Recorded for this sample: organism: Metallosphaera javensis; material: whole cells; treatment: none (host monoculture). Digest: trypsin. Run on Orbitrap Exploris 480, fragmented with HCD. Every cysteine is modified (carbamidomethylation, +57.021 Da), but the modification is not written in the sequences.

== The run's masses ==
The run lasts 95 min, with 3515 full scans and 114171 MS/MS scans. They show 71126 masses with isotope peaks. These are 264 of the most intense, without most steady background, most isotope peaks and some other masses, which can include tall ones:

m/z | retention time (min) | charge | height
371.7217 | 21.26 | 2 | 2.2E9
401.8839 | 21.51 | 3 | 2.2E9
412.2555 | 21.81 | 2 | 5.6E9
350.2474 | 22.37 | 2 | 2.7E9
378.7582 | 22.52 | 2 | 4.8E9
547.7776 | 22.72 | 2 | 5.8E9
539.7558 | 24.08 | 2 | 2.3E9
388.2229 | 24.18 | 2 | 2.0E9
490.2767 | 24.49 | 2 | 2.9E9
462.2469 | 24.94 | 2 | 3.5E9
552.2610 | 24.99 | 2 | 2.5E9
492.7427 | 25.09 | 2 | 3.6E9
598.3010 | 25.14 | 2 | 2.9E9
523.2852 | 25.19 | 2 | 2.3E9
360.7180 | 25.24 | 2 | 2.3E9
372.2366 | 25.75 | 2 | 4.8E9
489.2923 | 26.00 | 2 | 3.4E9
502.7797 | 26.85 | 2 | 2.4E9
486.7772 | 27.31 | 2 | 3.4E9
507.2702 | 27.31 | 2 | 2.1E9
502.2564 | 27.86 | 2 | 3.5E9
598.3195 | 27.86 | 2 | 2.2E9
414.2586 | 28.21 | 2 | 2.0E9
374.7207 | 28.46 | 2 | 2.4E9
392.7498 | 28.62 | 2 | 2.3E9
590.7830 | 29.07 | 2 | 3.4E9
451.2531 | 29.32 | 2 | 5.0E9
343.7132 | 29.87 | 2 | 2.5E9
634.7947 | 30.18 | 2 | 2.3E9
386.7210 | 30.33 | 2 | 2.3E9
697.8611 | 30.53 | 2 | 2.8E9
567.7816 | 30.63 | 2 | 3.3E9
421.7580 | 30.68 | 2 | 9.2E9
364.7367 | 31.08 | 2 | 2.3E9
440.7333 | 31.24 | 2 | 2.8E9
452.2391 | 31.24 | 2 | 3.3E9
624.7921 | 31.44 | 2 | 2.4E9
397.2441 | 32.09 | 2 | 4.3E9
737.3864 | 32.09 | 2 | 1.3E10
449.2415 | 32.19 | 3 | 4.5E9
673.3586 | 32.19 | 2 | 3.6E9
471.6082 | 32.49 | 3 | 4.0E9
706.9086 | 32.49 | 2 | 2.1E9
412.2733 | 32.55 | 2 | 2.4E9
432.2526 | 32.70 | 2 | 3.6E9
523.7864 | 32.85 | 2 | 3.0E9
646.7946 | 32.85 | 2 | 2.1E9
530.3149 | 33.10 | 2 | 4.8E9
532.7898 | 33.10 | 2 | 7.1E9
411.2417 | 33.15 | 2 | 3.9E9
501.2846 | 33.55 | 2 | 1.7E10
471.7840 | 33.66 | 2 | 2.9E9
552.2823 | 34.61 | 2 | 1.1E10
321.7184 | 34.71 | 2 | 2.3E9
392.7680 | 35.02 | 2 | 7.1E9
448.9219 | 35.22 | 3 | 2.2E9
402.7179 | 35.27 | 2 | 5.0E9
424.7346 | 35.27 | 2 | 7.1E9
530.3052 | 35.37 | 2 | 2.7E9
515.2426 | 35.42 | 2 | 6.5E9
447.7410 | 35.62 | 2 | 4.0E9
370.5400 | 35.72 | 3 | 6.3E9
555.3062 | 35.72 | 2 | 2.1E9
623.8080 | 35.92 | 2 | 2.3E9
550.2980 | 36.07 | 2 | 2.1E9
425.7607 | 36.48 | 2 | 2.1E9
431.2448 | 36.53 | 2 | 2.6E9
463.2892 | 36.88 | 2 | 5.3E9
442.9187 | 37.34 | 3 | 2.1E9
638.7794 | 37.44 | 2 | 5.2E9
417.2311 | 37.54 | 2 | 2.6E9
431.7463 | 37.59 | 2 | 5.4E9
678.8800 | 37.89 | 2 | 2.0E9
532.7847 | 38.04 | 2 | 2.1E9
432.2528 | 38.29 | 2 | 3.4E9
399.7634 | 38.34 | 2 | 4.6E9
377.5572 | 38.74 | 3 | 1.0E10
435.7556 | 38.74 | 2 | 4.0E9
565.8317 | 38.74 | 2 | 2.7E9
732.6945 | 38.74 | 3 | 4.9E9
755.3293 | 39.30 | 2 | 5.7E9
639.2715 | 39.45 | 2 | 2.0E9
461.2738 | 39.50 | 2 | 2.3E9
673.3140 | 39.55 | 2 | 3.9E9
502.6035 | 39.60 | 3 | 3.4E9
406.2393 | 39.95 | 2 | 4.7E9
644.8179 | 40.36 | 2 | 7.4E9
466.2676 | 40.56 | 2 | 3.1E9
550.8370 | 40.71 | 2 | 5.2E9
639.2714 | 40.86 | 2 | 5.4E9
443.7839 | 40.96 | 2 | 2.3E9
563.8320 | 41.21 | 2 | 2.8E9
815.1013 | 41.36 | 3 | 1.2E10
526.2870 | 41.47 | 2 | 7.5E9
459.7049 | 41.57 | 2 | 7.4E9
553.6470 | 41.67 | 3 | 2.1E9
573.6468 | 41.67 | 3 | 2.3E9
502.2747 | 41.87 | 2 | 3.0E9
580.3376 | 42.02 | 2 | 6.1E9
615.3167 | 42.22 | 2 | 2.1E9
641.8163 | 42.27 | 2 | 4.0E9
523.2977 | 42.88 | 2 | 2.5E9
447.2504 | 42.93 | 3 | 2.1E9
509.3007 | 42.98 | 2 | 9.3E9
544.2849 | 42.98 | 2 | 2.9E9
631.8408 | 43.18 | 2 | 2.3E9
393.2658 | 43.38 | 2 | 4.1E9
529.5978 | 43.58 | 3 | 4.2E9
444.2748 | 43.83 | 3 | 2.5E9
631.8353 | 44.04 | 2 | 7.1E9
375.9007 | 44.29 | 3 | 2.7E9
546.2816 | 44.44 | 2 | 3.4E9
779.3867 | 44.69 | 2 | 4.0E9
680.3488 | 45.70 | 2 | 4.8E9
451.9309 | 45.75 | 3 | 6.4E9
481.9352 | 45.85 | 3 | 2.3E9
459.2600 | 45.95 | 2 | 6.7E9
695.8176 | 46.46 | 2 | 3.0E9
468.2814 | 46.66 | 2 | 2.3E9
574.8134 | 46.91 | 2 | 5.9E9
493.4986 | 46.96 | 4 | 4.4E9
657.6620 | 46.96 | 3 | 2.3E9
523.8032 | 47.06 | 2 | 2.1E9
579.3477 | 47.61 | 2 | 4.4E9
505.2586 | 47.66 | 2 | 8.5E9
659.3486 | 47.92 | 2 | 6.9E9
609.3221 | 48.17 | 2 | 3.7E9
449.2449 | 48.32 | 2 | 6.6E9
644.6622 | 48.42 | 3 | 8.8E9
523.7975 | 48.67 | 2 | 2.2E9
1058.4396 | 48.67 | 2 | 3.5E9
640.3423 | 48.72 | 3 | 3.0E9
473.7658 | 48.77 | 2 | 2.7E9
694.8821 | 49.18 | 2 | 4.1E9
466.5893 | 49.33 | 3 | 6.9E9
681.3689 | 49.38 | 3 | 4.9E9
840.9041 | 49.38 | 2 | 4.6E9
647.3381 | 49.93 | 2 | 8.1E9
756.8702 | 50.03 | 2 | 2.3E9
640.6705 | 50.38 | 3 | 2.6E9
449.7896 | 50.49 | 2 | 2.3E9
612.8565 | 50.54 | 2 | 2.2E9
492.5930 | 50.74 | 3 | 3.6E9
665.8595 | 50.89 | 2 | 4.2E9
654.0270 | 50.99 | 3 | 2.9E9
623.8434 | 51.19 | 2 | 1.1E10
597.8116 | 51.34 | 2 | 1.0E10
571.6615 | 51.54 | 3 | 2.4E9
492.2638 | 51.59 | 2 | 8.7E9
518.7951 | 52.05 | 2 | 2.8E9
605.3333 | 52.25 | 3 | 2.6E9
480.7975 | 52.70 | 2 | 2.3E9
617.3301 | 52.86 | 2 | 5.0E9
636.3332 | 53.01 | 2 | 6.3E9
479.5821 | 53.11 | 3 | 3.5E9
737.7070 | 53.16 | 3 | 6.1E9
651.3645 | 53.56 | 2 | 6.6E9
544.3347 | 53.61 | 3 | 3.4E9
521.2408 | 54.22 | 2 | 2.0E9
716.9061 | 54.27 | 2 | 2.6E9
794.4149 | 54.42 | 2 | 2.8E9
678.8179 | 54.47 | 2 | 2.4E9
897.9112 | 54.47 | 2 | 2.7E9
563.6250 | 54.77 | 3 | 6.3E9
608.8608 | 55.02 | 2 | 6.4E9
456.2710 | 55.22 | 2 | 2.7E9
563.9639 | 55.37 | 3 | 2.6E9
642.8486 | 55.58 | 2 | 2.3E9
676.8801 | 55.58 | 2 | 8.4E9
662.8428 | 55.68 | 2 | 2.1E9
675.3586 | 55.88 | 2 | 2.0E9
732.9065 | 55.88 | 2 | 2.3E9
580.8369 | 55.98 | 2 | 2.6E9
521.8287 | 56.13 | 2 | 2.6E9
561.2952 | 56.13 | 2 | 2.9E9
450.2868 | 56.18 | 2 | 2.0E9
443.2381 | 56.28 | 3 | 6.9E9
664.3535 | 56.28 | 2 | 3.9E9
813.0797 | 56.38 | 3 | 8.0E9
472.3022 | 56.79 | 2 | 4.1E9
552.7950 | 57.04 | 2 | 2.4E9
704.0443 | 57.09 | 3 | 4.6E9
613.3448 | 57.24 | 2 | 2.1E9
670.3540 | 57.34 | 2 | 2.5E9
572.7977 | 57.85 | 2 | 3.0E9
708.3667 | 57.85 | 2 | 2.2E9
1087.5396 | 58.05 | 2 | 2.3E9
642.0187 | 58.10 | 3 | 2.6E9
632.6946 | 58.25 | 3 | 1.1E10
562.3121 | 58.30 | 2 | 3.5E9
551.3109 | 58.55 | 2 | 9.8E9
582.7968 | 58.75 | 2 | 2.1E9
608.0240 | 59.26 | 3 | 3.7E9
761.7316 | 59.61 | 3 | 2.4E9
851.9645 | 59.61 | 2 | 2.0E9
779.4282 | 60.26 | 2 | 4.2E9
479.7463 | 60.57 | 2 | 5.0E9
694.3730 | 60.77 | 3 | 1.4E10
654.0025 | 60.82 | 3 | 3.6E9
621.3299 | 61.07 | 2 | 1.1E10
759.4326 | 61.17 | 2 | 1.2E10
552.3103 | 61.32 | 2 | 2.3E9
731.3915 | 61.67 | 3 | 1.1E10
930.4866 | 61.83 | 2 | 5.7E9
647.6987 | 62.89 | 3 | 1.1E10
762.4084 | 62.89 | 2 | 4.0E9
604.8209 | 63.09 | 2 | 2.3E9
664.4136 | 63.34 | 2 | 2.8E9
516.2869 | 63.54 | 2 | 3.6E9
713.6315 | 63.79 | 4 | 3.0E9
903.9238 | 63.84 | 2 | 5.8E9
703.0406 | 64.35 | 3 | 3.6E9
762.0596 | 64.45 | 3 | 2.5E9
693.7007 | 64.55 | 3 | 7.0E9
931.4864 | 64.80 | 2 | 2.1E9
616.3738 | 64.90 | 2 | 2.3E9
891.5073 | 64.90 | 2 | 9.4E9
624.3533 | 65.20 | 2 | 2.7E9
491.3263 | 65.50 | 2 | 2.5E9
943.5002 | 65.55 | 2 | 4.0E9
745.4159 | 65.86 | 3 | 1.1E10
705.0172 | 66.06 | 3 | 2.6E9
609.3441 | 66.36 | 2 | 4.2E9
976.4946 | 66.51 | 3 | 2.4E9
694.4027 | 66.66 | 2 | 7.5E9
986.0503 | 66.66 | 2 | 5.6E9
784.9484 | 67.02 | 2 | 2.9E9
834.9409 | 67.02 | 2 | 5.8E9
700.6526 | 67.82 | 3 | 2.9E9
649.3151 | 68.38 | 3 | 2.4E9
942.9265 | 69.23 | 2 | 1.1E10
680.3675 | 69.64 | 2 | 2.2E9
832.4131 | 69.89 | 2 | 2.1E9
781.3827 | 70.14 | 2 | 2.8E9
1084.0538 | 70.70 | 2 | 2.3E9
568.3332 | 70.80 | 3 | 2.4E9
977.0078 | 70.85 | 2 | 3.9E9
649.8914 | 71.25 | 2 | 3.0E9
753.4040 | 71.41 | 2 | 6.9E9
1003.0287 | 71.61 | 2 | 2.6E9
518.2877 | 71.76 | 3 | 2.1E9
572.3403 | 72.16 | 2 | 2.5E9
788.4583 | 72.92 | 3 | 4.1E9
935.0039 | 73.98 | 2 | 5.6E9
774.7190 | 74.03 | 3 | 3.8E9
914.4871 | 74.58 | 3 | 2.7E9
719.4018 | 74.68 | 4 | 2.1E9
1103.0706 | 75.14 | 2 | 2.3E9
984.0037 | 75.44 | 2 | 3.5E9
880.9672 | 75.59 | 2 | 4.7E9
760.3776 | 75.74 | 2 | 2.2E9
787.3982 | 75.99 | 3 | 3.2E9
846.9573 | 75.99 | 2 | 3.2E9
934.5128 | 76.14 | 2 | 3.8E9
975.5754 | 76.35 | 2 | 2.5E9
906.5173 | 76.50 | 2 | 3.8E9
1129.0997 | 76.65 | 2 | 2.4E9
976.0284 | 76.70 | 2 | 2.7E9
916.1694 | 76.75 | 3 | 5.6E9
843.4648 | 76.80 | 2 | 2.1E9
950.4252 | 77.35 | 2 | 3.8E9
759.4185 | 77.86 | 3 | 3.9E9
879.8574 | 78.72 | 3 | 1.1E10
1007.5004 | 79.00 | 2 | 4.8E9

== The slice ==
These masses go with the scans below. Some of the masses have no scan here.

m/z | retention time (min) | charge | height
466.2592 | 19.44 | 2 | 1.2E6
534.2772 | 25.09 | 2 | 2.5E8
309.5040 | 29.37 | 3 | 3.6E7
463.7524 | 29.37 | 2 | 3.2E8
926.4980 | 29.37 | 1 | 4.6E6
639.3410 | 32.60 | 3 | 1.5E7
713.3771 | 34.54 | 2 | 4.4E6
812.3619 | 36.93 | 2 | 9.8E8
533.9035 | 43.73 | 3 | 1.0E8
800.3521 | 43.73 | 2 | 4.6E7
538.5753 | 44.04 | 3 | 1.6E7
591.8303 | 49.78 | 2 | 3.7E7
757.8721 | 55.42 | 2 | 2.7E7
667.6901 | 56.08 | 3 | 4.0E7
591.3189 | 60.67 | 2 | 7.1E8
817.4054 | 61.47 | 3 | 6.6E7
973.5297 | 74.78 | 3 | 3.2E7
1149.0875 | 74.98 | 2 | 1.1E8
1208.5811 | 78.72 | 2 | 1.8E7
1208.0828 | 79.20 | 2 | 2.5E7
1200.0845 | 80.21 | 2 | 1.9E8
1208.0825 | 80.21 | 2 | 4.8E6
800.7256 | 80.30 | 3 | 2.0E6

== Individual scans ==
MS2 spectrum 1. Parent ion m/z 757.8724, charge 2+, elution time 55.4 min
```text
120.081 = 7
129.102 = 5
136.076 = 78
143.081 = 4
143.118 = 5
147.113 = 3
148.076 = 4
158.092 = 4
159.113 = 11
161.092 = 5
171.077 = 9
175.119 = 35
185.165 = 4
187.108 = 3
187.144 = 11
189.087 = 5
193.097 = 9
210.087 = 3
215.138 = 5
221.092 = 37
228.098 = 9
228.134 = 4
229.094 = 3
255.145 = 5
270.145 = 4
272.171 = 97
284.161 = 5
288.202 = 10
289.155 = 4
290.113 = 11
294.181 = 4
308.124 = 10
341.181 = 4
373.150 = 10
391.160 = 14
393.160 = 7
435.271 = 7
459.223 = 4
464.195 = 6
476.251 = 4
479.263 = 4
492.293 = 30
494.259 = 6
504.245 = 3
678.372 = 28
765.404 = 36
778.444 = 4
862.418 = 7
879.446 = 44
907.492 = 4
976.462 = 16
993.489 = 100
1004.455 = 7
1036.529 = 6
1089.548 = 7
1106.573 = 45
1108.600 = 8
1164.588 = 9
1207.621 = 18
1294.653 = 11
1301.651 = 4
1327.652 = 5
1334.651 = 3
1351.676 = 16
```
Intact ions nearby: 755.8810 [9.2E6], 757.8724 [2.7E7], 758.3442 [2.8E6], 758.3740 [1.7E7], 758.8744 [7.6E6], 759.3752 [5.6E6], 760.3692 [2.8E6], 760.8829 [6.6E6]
Interpreted peaks: 175.119 -> y1; 288.202 -> y2; 435.271 -> y3; 492.293 -> y4; 678.372 -> y5; 765.404 -> y6; 879.446 -> y7; 993.489 -> y8; 1106.573 -> y9; 1207.621 -> y10; 1294.653 -> y11; 1351.676 -> y12; 221.092 -> b2; 308.124 -> b3; 158.092 -> y1-NH3; 862.418 -> y7-NH3; 976.462 -> y8-NH3; 1089.548 -> y9-NH3; 1334.651 -> y12-NH3; 290.113 -> b3-H2O; 391.160 -> b4-H2O; 504.245 -> b5-H2O; 193.097 -> a2; 161.092 -> int ST-CO; 171.077 -> int ST-H2O; 187.144 -> int TL-CO; 189.087 -> int ST; 215.138 -> int TL; 228.134 -> int LN; 229.094 -> int NN; 120.081 -> immonium F; 136.076 -> immonium Y
Ranked matches: {"YGSTLNNSWGFIR": "99%"}

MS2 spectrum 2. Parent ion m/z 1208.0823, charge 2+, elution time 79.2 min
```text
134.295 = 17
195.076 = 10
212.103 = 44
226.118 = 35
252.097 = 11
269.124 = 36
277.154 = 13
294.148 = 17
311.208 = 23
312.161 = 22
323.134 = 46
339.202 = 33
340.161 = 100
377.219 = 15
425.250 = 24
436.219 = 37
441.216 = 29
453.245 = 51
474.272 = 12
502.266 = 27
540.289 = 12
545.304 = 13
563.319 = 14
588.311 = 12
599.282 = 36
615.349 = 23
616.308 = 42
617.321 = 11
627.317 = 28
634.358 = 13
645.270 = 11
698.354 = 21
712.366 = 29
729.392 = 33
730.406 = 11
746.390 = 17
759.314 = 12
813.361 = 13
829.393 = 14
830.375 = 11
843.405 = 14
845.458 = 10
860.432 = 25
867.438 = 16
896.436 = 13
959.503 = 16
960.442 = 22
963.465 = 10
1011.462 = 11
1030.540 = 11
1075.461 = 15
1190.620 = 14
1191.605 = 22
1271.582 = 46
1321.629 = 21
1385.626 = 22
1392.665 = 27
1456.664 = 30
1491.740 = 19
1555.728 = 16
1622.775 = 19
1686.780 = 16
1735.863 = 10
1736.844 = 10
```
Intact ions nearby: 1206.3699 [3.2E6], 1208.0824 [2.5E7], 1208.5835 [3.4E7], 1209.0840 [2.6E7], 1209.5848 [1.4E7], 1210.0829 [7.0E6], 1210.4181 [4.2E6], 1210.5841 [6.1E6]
Interpreted peaks: 294.148 -> y2; 441.216 -> y3; 540.289 -> y4; 627.317 -> y5; 698.354 -> y6; 829.393 -> y7; 960.442 -> y8; 1075.461 -> y9; 1271.582 -> y11; 1385.626 -> y12; 1456.664 -> y13; 1555.728 -> y14; 1686.780 -> y15; 212.103 -> b2; 269.124 -> b3; 340.161 -> b4; 453.245 -> b5; 616.308 -> b6; 729.392 -> b7; 860.432 -> b8; 959.503 -> b9; 1030.540 -> b10; 377.219 -> y3-CH4SO; 563.319 -> y5-CH4SO; 634.358 -> y6-CH4SO; 896.436 -> y8-CH4SO; 1011.462 -> y9-CH4SO; 1321.629 -> y12-CH4SO; 1392.665 -> y13-CH4SO; 1491.740 -> y14-CH4SO; 1622.775 -> y15-CH4SO; 1735.863 -> y16-CH4SO; 195.076 -> b2-NH3; 252.097 -> b3-NH3; 323.134 -> b4-NH3; 436.219 -> b5-NH3; 599.282 -> b6-NH3; 712.366 -> b7-NH3; 843.405 -> b8-NH3; 425.250 -> a5; 588.311 -> a6; 226.118 -> int PGA; 277.154 -> int IY; 339.202 -> int PGAI; 502.266 -> int PGAIY; 615.349 -> int PGAIYL; 645.270 -> int PVDMMA
Ranked matches: {"NPGAIYLMVANPVDMMASVFM[Oxidation]K": "99%"}

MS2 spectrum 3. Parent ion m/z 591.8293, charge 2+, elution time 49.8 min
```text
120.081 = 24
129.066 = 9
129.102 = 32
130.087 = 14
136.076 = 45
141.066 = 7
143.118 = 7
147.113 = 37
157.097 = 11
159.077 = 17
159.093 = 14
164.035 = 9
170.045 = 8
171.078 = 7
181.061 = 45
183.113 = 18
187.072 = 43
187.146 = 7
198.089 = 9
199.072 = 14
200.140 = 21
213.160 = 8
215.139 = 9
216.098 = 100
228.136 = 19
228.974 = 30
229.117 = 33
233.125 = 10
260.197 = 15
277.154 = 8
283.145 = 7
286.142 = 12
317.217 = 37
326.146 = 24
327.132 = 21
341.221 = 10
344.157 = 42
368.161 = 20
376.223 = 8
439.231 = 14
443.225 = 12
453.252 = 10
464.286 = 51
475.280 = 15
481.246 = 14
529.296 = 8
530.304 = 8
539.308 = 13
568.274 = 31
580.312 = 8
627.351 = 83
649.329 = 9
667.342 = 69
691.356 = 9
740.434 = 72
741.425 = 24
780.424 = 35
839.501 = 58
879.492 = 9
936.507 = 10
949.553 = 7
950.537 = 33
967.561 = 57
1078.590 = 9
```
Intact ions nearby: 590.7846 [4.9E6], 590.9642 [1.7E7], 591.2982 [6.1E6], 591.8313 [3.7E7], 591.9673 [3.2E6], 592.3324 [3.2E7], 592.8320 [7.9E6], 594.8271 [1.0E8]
Interpreted peaks: 147.113 -> y1; 260.197 -> y2; 317.217 -> y3; 464.286 -> y4; 627.351 -> y5; 740.434 -> y6; 839.501 -> y7; 967.561 -> y8; 216.098 -> b2; 344.157 -> b3; 443.225 -> b4; 129.102 -> y1-H2O; 130.087 -> y1-NH3; 950.537 -> y8-NH3; 1078.590 -> y9-NH3; 198.089 -> b2-H2O; 199.072 -> b2-NH3; 326.146 -> b3-H2O; 327.132 -> b3-NH3; 200.140 -> int QV-CO; 213.160 -> int VI; 228.136 -> int QV; 277.154 -> int IY; 341.221 -> int QVI; 368.161 -> int YFG; 376.223 -> int VIY; 481.246 -> int IYFG; 120.081 -> immonium F; 136.076 -> immonium Y
Ranked matches: {"SQQVIYFGLK": "99%"}
Likely also present: TSHIEVIVGEV [z=2] - 439.231 -> b4; 568.274 -> b5; 667.342 -> b6; 780.424 -> b7; 879.492 -> b8

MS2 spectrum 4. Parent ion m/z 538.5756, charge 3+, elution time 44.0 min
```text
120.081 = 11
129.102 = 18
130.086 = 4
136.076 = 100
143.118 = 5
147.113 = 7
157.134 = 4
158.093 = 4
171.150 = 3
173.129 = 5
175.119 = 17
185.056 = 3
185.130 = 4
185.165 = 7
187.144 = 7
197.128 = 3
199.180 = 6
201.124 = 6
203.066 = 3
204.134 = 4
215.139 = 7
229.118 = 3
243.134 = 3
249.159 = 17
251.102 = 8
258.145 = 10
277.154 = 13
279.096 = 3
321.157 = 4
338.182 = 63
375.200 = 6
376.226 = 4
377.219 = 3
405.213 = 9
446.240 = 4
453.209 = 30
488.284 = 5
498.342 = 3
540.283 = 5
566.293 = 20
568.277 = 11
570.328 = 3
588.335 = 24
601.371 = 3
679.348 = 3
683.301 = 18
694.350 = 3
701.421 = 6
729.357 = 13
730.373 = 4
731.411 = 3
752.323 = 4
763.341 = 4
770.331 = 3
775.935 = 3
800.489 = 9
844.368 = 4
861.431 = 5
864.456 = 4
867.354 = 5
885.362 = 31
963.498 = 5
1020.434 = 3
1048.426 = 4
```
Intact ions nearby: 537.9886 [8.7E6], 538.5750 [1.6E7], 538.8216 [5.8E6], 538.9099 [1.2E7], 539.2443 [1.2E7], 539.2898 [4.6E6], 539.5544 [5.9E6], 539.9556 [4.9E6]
Interpreted peaks: none
Ranked matches: unidentified

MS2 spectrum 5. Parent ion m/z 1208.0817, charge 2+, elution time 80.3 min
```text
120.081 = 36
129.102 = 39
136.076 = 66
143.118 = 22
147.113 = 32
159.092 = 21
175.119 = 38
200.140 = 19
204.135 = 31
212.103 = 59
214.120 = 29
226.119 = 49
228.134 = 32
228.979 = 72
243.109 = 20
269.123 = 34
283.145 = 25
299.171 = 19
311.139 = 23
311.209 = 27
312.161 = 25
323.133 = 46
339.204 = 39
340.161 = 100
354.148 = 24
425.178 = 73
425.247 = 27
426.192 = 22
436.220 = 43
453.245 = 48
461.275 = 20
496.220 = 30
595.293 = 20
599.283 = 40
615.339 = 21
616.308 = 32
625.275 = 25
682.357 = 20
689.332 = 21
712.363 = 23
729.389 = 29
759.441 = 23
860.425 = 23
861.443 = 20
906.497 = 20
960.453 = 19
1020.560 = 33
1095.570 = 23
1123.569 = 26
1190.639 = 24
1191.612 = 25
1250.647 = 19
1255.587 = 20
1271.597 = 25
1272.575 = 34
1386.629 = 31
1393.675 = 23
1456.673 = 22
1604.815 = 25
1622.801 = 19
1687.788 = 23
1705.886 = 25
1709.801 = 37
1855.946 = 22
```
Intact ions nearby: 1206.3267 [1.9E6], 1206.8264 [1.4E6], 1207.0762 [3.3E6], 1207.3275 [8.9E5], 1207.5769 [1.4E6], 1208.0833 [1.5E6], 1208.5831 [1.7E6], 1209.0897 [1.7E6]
Interpreted peaks: 147.113 -> y1; 682.357 -> y6; 960.453 -> y8; 1271.597 -> y11; 1456.673 -> y13; 212.103 -> b2; 269.123 -> b3; 340.161 -> b4; 453.245 -> b5; 616.308 -> b6; 729.389 -> b7; 860.425 -> b8; 129.102 -> y1-H2O; 323.133 -> b4-NH3; 436.220 -> b5-NH3; 599.283 -> b6-NH3; 712.363 -> b7-NH3; 226.119 -> int PGA; 339.204 -> int PGAI; 461.275 -> int AIYL; 120.081 -> immonium F; 136.076 -> immonium Y
Ranked matches: {"NPGAIYLMVANPVDM[Oxidation]MASVFMK": "50%", "NPGAIYLMVANPVDMM[Oxidation]ASVFMK": "45%"}
Localization is not certain.

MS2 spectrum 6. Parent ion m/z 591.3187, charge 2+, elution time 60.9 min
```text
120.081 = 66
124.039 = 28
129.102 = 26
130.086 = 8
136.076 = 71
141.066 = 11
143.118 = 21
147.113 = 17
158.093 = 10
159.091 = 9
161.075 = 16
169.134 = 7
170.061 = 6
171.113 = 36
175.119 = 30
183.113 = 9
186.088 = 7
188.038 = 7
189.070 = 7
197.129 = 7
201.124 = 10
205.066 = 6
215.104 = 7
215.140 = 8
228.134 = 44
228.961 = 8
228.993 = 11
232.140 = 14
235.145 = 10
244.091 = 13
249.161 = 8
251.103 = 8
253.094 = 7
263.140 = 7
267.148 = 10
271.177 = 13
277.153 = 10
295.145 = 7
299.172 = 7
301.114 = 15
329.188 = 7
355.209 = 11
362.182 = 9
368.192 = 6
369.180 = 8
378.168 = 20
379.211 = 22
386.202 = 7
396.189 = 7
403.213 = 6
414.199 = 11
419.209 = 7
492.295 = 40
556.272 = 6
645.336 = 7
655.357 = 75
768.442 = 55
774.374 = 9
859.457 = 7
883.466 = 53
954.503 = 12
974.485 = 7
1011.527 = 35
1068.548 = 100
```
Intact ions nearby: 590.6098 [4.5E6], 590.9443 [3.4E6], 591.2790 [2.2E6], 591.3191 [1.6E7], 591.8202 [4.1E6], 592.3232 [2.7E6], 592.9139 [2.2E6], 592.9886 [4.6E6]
Interpreted peaks: 175.119 -> y1; 232.140 -> y2; 379.211 -> y3; 492.295 -> y4; 655.357 -> y5; 768.442 -> y6; 883.466 -> y7; 954.503 -> y8; 1011.527 -> y9; 1068.548 -> y10; 171.113 -> b2; 228.134 -> b3; 299.172 -> b4; 414.199 -> b5; 158.093 -> y1-NH3; 362.182 -> y3-NH3; 396.189 -> b5-H2O; 143.118 -> a2; 271.177 -> a4; 386.202 -> a5; 186.088 -> int GGA; 244.091 -> int GAD; 249.161 -> int LY-CO; 277.153 -> int LY; 301.114 -> int GGAD; 120.081 -> immonium F; 136.076 -> immonium Y
Ranked matches: {"LGGADLYLFGR": "99%"}

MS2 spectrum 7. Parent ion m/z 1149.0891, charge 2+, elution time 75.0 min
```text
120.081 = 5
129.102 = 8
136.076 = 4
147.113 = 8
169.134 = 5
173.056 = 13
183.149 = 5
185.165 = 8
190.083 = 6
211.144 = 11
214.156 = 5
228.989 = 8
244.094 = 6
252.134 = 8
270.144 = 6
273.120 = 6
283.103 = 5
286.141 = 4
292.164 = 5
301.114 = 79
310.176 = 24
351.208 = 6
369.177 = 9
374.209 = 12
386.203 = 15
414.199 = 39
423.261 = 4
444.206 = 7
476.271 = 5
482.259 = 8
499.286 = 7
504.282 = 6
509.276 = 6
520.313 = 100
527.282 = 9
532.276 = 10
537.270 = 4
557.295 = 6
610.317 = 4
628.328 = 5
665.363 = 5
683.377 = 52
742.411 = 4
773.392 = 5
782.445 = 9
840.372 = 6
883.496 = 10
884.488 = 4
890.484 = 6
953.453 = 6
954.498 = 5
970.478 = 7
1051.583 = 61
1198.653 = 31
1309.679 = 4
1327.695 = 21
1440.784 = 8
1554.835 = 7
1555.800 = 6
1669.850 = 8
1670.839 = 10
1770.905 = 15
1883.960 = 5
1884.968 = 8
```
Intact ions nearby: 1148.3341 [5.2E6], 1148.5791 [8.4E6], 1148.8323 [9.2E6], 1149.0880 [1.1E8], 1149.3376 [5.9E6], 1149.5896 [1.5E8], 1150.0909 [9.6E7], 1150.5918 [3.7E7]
Interpreted peaks: none
Ranked matches: no confident match

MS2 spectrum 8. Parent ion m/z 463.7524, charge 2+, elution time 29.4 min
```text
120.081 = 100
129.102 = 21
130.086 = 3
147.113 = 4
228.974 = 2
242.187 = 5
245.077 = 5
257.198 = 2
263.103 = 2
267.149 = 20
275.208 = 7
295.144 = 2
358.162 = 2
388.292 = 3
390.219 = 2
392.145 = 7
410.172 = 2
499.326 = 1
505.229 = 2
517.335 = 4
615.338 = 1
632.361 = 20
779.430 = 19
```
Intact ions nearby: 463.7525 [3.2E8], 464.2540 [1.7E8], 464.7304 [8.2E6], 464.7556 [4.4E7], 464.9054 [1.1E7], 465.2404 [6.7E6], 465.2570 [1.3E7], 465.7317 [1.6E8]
Interpreted peaks: 147.113 -> y1; 275.208 -> y2; 388.292 -> y3; 517.335 -> y4; 632.361 -> y5; 779.430 -> y6; 390.219 -> y6++; 295.144 -> b2; 410.172 -> b3; 129.102 -> y1-H2O; 130.086 -> y1-NH3; 257.198 -> y2-H2O; 499.326 -> y4-H2O; 615.338 -> y5-NH3; 267.149 -> a2; 242.187 -> int LK; 245.077 -> int DE; 263.103 -> int FD; 358.162 -> int DEL; 392.145 -> int FDE; 505.229 -> int FDEL; 120.081 -> immonium F
Ranked matches: {"FFDELKK": "99%"}

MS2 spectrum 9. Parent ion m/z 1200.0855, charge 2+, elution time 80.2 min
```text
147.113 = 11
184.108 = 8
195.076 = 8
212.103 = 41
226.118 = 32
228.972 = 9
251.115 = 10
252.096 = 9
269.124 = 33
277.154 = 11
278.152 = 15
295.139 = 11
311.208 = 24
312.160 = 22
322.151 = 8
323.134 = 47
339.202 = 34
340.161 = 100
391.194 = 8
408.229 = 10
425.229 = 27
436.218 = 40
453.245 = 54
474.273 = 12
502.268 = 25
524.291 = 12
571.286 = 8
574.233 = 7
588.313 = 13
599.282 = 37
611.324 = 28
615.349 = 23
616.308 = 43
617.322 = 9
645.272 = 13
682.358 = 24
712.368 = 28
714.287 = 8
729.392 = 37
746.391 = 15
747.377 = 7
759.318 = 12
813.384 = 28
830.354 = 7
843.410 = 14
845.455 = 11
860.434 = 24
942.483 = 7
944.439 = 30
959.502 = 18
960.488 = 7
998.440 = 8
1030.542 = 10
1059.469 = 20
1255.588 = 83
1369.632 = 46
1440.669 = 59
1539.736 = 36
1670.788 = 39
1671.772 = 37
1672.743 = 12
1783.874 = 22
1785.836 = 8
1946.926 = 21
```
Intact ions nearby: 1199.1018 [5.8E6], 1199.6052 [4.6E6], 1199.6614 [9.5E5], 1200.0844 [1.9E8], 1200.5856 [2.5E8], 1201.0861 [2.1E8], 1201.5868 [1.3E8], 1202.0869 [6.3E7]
Compared with scan 2, the neutral mass is about 15.99 Da lighter. Recurring here: scan 2's b3, b4, b5, b6, b7, b8, b9 and b10. Moved by the same mass: scan 2's y2 to 278.152, y4 to 524.291, y5 to 611.324, y6 to 682.358, y8 to 944.439.
Interpreted peaks: 147.113 -> y1; 278.152 -> y2; 524.291 -> y4; 611.324 -> y5; 682.358 -> y6; 944.439 -> y8; 1059.469 -> y9; 1255.588 -> y11; 1369.632 -> y12; 1440.669 -> y13; 1539.736 -> y14; 1670.788 -> y15; 1783.874 -> y16; 1946.926 -> y17; 212.103 -> b2; 269.124 -> b3; 340.161 -> b4; 453.245 -> b5; 616.308 -> b6; 729.392 -> b7; 860.434 -> b8; 959.502 -> b9; 1030.542 -> b10; 195.076 -> b2-NH3; 251.115 -> b3-H2O; 252.096 -> b3-NH3; 322.151 -> b4-H2O; 323.134 -> b4-NH3; 436.218 -> b5-NH3; 599.282 -> b6-NH3; 712.368 -> b7-NH3; 843.410 -> b8-NH3; 942.483 -> b9-NH3; 184.108 -> a2; 588.313 -> a6; 226.118 -> int PGA; 277.154 -> int IY; 339.202 -> int PGAI; 502.268 -> int PGAIY; 574.233 -> int PVDMM; 615.349 -> int PGAIYL; 645.272 -> int PVDMMA
Ranked matches: {"NPGAIYLMVANPVDMMASVFMK": "99%"}

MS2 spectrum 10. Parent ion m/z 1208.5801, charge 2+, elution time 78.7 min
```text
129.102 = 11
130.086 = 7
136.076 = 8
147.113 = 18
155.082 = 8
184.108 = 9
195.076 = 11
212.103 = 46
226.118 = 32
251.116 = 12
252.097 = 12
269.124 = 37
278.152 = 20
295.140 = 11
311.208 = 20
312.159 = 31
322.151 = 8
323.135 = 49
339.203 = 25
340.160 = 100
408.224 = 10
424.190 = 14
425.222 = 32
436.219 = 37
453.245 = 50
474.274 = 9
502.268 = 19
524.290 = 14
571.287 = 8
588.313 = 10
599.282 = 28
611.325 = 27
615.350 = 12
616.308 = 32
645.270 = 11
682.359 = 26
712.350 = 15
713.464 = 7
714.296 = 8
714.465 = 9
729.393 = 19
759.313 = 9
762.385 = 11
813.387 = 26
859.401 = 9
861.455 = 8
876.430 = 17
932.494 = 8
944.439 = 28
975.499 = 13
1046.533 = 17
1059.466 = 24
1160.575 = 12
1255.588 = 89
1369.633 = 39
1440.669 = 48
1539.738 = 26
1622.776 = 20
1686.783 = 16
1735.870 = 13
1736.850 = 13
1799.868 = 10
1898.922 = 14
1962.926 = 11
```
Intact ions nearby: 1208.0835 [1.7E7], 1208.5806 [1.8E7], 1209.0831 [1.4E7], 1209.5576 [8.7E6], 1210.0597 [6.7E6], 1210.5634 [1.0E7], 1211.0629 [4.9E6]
Interpreted peaks: 147.113 -> y1; 278.152 -> y2; 425.222 -> y3; 524.290 -> y4; 611.325 -> y5; 682.359 -> y6; 944.439 -> y8; 1059.466 -> y9; 1255.588 -> y11; 1369.633 -> y12; 1440.669 -> y13; 1539.738 -> y14; 1686.783 -> y15; 1799.868 -> y16; 1962.926 -> y17; 212.103 -> b2; 269.124 -> b3; 340.160 -> b4; 453.245 -> b5; 616.308 -> b6; 729.393 -> b7; 876.430 -> b8; 975.499 -> b9; 1046.533 -> b10; 1160.575 -> b11; 129.102 -> y1-H2O; 130.086 -> y1-NH3; 1622.776 -> y15-CH4SO; 1898.922 -> y17-CH4SO; 195.076 -> b2-NH3; 251.116 -> b3-H2O; 252.097 -> b3-NH3; 322.151 -> b4-H2O; 323.135 -> b4-NH3; 436.219 -> b5-NH3; 599.282 -> b6-NH3; 859.401 -> b8-NH3; 184.108 -> a2; 588.313 -> a6; 155.082 -> int PG; 226.118 -> int PGA; 339.203 -> int PGAI; 424.190 -> int YLM[Oxidation]; 502.268 -> int PGAIY; 615.350 -> int PGAIYL; 645.270 -> int PVDMMA; 136.076 -> immonium Y
Ranked matches: {"NPGAIYLM[Oxidation]VANPVDMMASVFMK selected as M+1": "99%"}

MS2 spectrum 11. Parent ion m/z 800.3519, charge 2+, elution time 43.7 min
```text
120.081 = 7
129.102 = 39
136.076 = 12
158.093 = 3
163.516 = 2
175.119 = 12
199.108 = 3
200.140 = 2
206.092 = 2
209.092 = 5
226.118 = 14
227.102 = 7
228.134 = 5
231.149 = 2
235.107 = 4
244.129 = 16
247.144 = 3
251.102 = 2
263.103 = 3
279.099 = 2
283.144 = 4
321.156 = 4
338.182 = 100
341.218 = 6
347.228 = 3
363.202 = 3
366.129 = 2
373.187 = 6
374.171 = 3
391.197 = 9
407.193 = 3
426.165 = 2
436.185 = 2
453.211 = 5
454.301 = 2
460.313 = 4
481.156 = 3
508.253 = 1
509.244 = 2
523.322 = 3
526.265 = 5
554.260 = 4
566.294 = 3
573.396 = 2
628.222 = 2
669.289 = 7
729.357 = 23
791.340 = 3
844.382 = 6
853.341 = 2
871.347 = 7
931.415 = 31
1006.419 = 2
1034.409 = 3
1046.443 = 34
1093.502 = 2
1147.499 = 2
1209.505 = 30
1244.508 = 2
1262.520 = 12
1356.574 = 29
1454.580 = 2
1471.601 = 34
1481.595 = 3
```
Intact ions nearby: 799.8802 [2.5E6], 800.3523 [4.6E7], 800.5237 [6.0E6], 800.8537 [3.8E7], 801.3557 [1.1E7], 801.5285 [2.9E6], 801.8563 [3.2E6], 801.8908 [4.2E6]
Interpreted peaks: 175.119 -> y1; 338.182 -> y2; 453.211 -> y3; 566.294 -> y4; 729.357 -> y5; 844.382 -> y6; 931.415 -> y7; 1046.443 -> y8; 1209.505 -> y9; 1356.574 -> y10; 1471.601 -> y11; 244.129 -> b2; 391.197 -> b3; 554.260 -> b4; 669.289 -> b5; 871.347 -> b7; 1034.409 -> b8; 1147.499 -> b9; 1262.520 -> b10; 158.093 -> y1-NH3; 321.156 -> y2-NH3; 1454.580 -> y11-NH3; 226.118 -> b2-H2O; 227.102 -> b2-NH3; 373.187 -> b3-H2O; 374.171 -> b3-NH3; 853.341 -> b7-H2O; 1244.508 -> b10-H2O; 363.202 -> a3; 526.265 -> a4; 1006.419 -> a8; 791.340 -> precursor-H2O++; 235.107 -> int DF-CO; 251.102 -> int YD-CO; 263.103 -> int DF; 279.099 -> int YD; 366.129 -> int YDS; 426.165 -> int DFY; 481.156 -> int YDSD; 120.081 -> immonium F; 136.076 -> immonium Y
Ranked matches: {"KDFYDSDYIDYR": "99%"}

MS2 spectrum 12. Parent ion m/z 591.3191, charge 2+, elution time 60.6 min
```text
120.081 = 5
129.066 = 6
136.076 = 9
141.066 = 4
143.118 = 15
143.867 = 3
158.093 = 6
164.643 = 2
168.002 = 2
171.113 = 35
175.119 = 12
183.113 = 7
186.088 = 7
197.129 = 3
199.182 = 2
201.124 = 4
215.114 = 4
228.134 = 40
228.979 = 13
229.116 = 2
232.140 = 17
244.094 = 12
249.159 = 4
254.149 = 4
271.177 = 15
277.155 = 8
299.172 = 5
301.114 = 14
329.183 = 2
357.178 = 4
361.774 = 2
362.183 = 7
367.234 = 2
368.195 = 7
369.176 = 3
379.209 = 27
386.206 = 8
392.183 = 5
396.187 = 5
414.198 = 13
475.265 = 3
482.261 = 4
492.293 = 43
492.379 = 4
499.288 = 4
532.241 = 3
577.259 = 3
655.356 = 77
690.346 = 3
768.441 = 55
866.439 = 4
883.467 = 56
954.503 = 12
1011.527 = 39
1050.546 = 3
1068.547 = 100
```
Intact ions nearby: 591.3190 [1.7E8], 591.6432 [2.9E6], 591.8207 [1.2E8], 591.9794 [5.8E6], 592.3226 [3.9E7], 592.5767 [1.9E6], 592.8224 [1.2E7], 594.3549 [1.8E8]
Same precursor as scan 6 and at about the same time. Shared peaks include that scan's y3, y4, y5, y6, y7, y8, y9 and y10.
Interpreted peaks: 175.119 -> y1; 232.140 -> y2; 379.209 -> y3; 492.293 -> y4; 655.356 -> y5; 768.441 -> y6; 883.467 -> y7; 954.503 -> y8; 1011.527 -> y9; 1068.547 -> y10; 171.113 -> b2; 228.134 -> b3; 299.172 -> b4; 414.198 -> b5; 690.346 -> b7; 158.093 -> y1-NH3; 215.114 -> y2-NH3; 362.183 -> y3-NH3; 475.265 -> y4-NH3; 866.439 -> y7-NH3; 1050.546 -> y10-H2O; 396.187 -> b5-H2O; 143.118 -> a2; 271.177 -> a4; 386.206 -> a5; 129.066 -> int GA; 186.088 -> int GGA; 201.124 -> int DL-CO; 229.116 -> int DL; 244.094 -> int GAD; 249.159 -> int LY-CO; 277.155 -> int LY; 301.114 -> int GGAD; 357.178 -> int GADL; 392.183 -> int DLY; 120.081 -> immonium F; 136.076 -> immonium Y
Ranked matches: {"LGGADLYLFGR": "99%"}

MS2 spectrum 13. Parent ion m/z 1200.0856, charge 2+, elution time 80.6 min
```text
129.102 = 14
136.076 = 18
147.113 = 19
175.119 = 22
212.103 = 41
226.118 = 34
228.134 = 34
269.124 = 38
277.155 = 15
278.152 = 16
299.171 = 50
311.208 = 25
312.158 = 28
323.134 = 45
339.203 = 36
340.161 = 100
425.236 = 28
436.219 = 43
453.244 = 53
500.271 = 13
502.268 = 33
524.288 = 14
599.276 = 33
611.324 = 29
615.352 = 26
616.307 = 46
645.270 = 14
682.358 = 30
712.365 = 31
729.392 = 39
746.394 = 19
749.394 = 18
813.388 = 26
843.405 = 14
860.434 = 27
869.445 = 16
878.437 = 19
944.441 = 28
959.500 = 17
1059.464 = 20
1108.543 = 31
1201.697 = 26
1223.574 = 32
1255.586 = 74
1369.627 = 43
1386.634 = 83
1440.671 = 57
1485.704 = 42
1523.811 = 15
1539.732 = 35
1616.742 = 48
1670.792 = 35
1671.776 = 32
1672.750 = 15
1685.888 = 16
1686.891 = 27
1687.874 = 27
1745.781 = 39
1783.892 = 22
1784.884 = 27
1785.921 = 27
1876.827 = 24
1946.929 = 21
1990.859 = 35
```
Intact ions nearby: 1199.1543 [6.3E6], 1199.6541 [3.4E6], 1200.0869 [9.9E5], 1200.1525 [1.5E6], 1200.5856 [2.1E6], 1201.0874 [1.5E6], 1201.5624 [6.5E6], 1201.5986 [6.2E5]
Same precursor as scan 9 and at about the same time. Shared peaks include scan 9's y8, y9, y11, y12, y13, y14, y15 and y17.
Interpreted peaks: 147.113 -> y1; 278.152 -> y2; 524.288 -> y4; 611.324 -> y5; 682.358 -> y6; 944.441 -> y8; 1059.464 -> y9; 1255.586 -> y11; 1369.627 -> y12; 1440.671 -> y13; 1539.732 -> y14; 1670.792 -> y15; 1946.929 -> y17; 212.103 -> b2; 269.124 -> b3; 340.161 -> b4; 453.244 -> b5; 616.307 -> b6; 729.392 -> b7; 860.434 -> b8; 959.500 -> b9; 129.102 -> y1-H2O; 323.134 -> b4-NH3; 436.219 -> b5-NH3; 599.276 -> b6-NH3; 712.365 -> b7-NH3; 843.405 -> b8-NH3; 226.118 -> int PGA; 277.155 -> int IY; 312.158 -> int PVD; 339.203 -> int PGAI; 502.268 -> int PGAIY; 615.352 -> int PGAIYL; 645.270 -> int PVDMMA; 136.076 -> immonium Y
Ranked matches: {"NPGAIYLMVANPVDMMASVFMK": "99%"}

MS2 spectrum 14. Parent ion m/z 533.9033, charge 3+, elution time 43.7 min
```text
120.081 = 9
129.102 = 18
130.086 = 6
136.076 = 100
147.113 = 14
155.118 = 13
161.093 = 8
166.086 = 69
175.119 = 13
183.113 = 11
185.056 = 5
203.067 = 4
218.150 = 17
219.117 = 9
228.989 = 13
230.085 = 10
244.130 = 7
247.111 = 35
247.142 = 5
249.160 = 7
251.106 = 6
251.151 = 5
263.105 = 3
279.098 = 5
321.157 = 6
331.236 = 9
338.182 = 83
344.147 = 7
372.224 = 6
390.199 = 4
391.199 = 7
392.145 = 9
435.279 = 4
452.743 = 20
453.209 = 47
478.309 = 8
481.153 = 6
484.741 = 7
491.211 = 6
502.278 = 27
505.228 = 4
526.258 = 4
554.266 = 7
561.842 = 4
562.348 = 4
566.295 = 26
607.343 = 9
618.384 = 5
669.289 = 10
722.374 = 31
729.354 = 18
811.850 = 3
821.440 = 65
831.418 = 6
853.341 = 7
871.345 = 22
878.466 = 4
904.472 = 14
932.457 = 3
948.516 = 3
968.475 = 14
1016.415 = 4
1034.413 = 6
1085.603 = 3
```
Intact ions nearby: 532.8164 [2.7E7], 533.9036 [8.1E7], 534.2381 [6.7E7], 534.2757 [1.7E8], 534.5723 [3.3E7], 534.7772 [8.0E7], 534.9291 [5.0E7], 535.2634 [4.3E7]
The same neutral mass as scan 11, at another charge and at about the same time. The peaks in common include that scan's b5, b7, b8, y1, y2, y3, y4 and y5.
Interpreted peaks: 175.119 -> y1; 338.182 -> y2; 453.209 -> y3; 566.295 -> y4; 729.354 -> y5; 244.130 -> b2; 391.199 -> b3; 554.266 -> b4; 669.289 -> b5; 871.345 -> b7; 1034.413 -> b8; 321.157 -> y2-NH3; 853.341 -> b7-H2O; 1016.415 -> b8-H2O; 185.056 -> int DS-H2O; 203.067 -> int DS; 251.106 -> int YD-CO; 263.105 -> int DF; 279.098 -> int YD; 120.081 -> immonium F; 136.076 -> immonium Y
Ranked matches: {"KDFYDSDYIDYR": "99%"}
Likely also present: VM[Oxidation]VDEFLAK [z=2] - 147.113 -> y1; 218.150 -> y2; 247.111 -> b2; 331.236 -> y3; 607.343 -> y5; 722.374 -> y6; 821.440 -> y7; 968.475 -> y8

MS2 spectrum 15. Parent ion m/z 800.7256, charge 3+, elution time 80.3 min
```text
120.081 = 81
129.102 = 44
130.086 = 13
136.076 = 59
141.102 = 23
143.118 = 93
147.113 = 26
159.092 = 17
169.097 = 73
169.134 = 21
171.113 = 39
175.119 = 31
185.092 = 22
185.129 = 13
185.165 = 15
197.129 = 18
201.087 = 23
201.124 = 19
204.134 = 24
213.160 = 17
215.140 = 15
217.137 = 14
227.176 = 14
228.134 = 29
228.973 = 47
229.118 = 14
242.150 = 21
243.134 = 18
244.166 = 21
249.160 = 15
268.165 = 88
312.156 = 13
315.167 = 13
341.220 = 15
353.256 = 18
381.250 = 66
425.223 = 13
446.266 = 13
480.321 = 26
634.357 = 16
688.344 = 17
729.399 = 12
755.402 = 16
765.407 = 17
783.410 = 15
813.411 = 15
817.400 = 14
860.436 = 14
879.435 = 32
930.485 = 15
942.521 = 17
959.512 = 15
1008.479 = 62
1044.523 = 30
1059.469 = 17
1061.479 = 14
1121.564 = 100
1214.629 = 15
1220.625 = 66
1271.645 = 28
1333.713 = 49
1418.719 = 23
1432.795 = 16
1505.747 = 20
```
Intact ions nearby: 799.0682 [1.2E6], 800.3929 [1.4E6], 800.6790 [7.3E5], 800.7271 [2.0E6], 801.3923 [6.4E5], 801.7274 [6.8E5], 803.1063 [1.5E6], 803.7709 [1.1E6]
Interpreted peaks: 147.113 -> y1; 425.223 -> y3; 813.411 -> y7; 1059.469 -> y9; 729.399 -> b7; 860.436 -> b8; 959.512 -> b9; 129.102 -> y1-H2O; 130.086 -> y1-NH3; 120.081 -> immonium F; 136.076 -> immonium Y
Ranked matches: {"NPGAIYLMVANPVDMMASVFMK selected as M+1": "75%"}

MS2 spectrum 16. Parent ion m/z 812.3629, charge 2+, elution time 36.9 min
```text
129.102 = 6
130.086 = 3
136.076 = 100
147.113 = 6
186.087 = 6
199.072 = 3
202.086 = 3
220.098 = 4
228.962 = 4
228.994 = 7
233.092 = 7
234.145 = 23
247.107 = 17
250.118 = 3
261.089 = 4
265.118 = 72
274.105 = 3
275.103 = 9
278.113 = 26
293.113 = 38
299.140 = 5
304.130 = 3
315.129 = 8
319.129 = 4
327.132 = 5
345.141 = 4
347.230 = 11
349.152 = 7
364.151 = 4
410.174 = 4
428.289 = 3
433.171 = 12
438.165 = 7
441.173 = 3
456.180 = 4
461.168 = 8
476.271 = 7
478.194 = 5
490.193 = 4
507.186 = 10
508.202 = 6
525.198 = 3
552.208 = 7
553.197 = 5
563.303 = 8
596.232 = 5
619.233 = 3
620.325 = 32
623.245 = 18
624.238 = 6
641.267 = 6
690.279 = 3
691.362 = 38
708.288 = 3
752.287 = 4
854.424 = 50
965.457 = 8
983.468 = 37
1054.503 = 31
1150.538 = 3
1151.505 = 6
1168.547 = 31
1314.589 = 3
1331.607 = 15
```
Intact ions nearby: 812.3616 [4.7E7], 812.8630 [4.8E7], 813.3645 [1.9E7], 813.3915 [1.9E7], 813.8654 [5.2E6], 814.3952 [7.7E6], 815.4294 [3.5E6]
Interpreted peaks: 147.113 -> y1; 234.145 -> y2; 347.230 -> y3; 476.271 -> y4; 563.303 -> y5; 620.325 -> y6; 691.362 -> y7; 854.424 -> y8; 983.468 -> y9; 1054.503 -> y10; 1168.547 -> y11; 1331.607 -> y12; 293.113 -> b2; 456.180 -> b3; 129.102 -> y1-H2O; 130.086 -> y1-NH3; 965.457 -> y9-H2O; 1150.538 -> y11-H2O; 1314.589 -> y12-NH3; 275.103 -> b2-H2O; 438.165 -> b3-H2O; 552.208 -> b4-H2O; 553.197 -> b4-NH3; 623.245 -> b5-H2O; 752.287 -> b6-H2O; 265.118 -> a2; 186.087 -> int NA; 250.118 -> int YN-CO; 274.105 -> int GSE; 278.113 -> int YN; 299.140 -> int YY-CO; 315.129 -> int NAE; 327.132 -> int YY; 345.141 -> int AGSE; 349.152 -> int YNA; 364.151 -> int AEY; 441.173 -> int YYN; 478.194 -> int YNAE; 136.076 -> immonium Y
Ranked matches: {"EYYNAEYAGSEISK": "99%"}

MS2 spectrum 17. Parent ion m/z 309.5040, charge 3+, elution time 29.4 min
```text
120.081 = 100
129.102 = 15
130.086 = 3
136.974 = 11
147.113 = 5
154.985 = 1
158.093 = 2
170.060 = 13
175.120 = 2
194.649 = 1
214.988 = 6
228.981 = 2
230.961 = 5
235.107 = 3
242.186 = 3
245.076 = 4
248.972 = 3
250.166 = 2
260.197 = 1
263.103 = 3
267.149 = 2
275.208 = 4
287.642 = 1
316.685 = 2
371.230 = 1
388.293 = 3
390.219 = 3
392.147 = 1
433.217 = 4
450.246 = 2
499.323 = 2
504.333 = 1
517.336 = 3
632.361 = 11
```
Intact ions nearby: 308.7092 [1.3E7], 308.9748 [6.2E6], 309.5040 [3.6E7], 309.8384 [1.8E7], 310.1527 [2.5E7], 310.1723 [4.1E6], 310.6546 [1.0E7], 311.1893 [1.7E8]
Same neutral mass as scan 8, at another charge and at about the same time. Recurring here: that scan's y1, y2, y3, y4, y5 and y6++.
Interpreted peaks: 147.113 -> y1; 275.208 -> y2; 388.293 -> y3; 194.649 -> y3++; 517.336 -> y4; 632.361 -> y5; 316.685 -> y5++; 390.219 -> y6++; 129.102 -> y1-H2O; 130.086 -> y1-NH3; 499.323 -> y4-H2O; 250.166 -> y4-H2O++; 267.149 -> a2; 235.107 -> int FD-CO; 242.186 -> int LK; 245.076 -> int DE; 263.103 -> int FD; 371.230 -> int ELK; 392.147 -> int FDE; 120.081 -> immonium F
Ranked matches: {"FFDELKK": "99%"}

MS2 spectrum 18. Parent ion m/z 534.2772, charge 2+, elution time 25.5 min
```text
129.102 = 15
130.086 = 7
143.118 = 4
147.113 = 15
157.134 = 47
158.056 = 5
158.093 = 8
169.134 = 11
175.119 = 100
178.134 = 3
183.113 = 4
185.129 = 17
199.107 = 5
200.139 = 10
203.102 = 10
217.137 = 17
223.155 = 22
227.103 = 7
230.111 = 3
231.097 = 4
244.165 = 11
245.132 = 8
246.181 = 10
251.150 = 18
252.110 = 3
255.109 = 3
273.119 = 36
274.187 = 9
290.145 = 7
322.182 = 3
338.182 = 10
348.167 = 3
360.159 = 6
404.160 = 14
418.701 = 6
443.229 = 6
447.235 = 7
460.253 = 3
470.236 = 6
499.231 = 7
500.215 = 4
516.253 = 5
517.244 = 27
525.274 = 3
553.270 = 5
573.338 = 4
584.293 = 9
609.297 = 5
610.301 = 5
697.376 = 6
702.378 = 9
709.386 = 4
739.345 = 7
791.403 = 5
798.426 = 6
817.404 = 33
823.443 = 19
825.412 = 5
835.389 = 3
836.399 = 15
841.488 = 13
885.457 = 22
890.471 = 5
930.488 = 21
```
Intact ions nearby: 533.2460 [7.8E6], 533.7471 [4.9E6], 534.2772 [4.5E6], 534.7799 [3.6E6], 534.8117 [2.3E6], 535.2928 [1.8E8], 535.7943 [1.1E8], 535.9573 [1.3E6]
Interpreted peaks: 175.119 -> y1; 274.187 -> y2; 460.253 -> y4; 573.338 -> y5; 702.378 -> y6; 817.404 -> y7; 930.488 -> y8; 251.150 -> b2; 158.093 -> y1-NH3; 443.229 -> y4-NH3; 348.167 -> b3-H2O; 223.155 -> a2; 338.182 -> a3; 525.274 -> precursor-H2O++
Ranked matches: {"HLDEIGEVR": "99%"}

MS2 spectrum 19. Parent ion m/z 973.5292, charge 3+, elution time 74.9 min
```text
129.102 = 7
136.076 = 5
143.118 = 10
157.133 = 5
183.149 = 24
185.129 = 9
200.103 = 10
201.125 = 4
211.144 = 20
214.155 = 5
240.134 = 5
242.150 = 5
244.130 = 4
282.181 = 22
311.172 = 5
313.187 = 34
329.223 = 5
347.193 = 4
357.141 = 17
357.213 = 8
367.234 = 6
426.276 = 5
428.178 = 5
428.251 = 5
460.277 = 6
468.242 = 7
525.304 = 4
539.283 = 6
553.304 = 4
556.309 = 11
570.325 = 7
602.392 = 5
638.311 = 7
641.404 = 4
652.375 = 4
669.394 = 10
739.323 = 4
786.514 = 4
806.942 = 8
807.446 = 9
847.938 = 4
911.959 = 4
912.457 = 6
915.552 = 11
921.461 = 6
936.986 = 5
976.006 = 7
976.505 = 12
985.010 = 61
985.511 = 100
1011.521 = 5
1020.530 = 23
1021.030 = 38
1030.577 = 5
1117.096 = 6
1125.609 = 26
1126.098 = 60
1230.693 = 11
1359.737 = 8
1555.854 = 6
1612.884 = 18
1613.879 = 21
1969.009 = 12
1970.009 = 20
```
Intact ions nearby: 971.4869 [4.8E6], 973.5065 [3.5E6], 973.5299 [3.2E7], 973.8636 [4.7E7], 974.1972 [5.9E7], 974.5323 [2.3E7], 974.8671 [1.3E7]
Interpreted peaks: 347.193 -> y3; 460.277 -> y4; 602.392 -> y5; 786.514 -> y7; 915.552 -> y8; 1030.577 -> y9; 1230.693 -> y11; 1359.737 -> y12; 1555.854 -> y14; 1612.884 -> y15; 806.942 -> y15++; 1969.009 -> y19; 985.010 -> y19++; 1020.530 -> y20++; 185.129 -> b2; 313.187 -> b3; 570.325 -> b6; 669.394 -> b7; 129.102 -> y1-H2O; 976.006 -> y19-H2O++; 976.505 -> y19-NH3++; 1011.521 -> y20-H2O++; 553.304 -> b6-NH3; 157.133 -> a2; 244.130 -> int SGV; 282.181 -> int PIA; 357.141 -> int PGSD; 357.213 -> int LSGV; 367.234 -> int GVPI; 807.446 -> y15++ iso1; 985.511 -> y19++ iso1; 1021.030 -> y20++ iso1; 1613.879 -> y15 iso1; 1970.009 -> y19 iso1
Ranked matches: {"IAQLSGVPIAPGSDGPVESIDEALK[Methyl]LAEK": "90%"}

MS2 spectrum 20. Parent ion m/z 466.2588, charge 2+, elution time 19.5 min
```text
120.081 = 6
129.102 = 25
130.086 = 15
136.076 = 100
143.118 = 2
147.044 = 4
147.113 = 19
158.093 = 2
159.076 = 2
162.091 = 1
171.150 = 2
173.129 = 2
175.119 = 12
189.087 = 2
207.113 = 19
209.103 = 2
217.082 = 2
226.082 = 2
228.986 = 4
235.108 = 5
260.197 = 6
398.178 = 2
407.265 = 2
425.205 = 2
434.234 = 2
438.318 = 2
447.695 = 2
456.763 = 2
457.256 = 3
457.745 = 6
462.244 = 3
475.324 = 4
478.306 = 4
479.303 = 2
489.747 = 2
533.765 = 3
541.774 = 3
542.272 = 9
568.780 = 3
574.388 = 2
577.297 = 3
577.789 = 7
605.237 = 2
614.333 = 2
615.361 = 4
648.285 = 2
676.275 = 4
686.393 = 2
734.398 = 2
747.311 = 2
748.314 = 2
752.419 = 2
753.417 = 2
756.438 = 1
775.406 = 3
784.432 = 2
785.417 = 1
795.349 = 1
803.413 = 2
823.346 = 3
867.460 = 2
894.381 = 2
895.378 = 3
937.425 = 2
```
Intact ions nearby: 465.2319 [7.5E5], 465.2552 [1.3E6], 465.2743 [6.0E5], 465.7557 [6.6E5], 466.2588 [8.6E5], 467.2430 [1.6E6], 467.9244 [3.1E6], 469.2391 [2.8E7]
Interpreted peaks: 175.119 -> y1; 775.406 -> y7; 462.244 -> b4; 158.093 -> y1-NH3; 542.272 -> b5-NH3; 457.256 -> precursor-H2O++; 457.745 -> precursor-NH3++; 120.081 -> immonium F
Ranked matches: {"RAFSPPTR": "65%"}

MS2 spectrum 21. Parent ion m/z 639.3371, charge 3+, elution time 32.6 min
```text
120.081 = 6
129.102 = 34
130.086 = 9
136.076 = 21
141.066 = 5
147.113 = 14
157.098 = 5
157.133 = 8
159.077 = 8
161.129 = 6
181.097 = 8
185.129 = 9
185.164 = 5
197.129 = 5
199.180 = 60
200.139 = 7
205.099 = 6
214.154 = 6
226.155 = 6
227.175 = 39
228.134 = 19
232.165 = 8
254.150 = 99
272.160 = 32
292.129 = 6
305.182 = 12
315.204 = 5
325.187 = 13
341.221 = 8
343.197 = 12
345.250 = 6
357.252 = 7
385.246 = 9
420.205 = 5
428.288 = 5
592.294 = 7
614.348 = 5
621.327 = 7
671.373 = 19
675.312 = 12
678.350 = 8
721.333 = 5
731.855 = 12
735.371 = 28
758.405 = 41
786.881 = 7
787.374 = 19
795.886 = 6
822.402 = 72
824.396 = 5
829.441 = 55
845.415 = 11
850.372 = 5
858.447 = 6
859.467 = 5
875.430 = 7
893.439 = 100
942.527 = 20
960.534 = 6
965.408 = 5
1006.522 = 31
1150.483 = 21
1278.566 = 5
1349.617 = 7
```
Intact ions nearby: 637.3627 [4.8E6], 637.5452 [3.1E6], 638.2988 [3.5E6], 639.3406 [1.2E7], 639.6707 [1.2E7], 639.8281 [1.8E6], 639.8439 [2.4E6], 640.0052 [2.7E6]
Interpreted peaks: 147.113 -> y1; 305.182 -> y3; 420.205 -> y4; 592.294 -> y6; 721.333 -> y7; 850.372 -> y8; 965.408 -> y9; 1150.483 -> y11; 1278.566 -> y12; 1349.617 -> y13; 675.312 -> y13++; 731.855 -> y14++; 795.886 -> y15++; 845.415 -> y16++; 227.175 -> b2; 129.102 -> y1-H2O; 130.086 -> y1-NH3; 786.881 -> y15-H2O++; 787.374 -> y15-NH3++; 893.439 -> y17-NH3++; 199.180 -> a2
Ranked matches: {"LLVQIAKGQDEETADGTK": "99%"}

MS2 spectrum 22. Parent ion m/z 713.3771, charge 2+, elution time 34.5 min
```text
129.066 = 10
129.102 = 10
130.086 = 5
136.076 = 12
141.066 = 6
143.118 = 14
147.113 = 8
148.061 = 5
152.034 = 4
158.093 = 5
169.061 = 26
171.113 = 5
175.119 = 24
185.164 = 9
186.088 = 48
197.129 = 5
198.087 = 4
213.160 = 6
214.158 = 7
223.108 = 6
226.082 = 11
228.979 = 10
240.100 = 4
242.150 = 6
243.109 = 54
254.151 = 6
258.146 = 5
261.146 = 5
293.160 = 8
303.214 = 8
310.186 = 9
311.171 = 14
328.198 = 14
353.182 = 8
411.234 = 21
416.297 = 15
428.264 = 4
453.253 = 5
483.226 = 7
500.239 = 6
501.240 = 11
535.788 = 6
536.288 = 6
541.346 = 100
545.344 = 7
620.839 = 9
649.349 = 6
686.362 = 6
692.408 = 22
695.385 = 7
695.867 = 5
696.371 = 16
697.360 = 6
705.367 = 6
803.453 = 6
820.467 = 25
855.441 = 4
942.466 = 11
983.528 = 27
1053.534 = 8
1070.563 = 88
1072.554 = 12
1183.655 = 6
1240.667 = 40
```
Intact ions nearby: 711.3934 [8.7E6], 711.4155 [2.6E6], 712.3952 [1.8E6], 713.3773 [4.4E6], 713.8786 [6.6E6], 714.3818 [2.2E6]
Interpreted peaks: 175.119 -> y1; 303.214 -> y2; 649.349 -> y10++; 242.150 -> b2; 158.093 -> y1-NH3; 214.158 -> a2; 136.076 -> immonium Y
Ranked matches: {"QLYEEAFNKKR": "85%"}

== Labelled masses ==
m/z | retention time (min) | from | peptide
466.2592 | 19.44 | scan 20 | RAFSPPTR (uncertain)
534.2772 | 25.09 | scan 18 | HLDEIGEVR
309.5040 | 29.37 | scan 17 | FFDELKK
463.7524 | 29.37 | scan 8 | FFDELKK
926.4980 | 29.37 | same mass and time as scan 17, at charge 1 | FFDELKK
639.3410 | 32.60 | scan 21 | LLVQIAKGQDEETADGTK
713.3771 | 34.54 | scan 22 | QLYEEAFNKKR
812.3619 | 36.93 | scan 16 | EYYNAEYAGSEISK
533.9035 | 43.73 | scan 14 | KDFYDSDYIDYR
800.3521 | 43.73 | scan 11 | KDFYDSDYIDYR
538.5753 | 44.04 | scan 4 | unknown
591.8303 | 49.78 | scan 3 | SQQVIYFGLK
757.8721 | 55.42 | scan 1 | YGSTLNNSWGFIR
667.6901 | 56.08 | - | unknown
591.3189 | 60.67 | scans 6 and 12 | LGGADLYLFGR
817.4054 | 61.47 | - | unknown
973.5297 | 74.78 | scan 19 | IAQLSGVPIAPGSDGPVESIDEALK[Methyl]LAEK
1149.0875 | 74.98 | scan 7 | unknown
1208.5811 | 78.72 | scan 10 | NPGAIYLM[Oxidation]VANPVDMMASVFMK selected as M+1
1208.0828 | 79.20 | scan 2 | NPGAIYLMVANPVDMMASVFM[Oxidation]K
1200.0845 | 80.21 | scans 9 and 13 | NPGAIYLMVANPVDMMASVFMK
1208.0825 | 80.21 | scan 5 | NPGAIYLMVANPVDM[Oxidation]MASVFMK (site uncertain)
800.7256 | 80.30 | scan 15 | NPGAIYLMVANPVDMMASVFMK selected as M+1 (uncertain)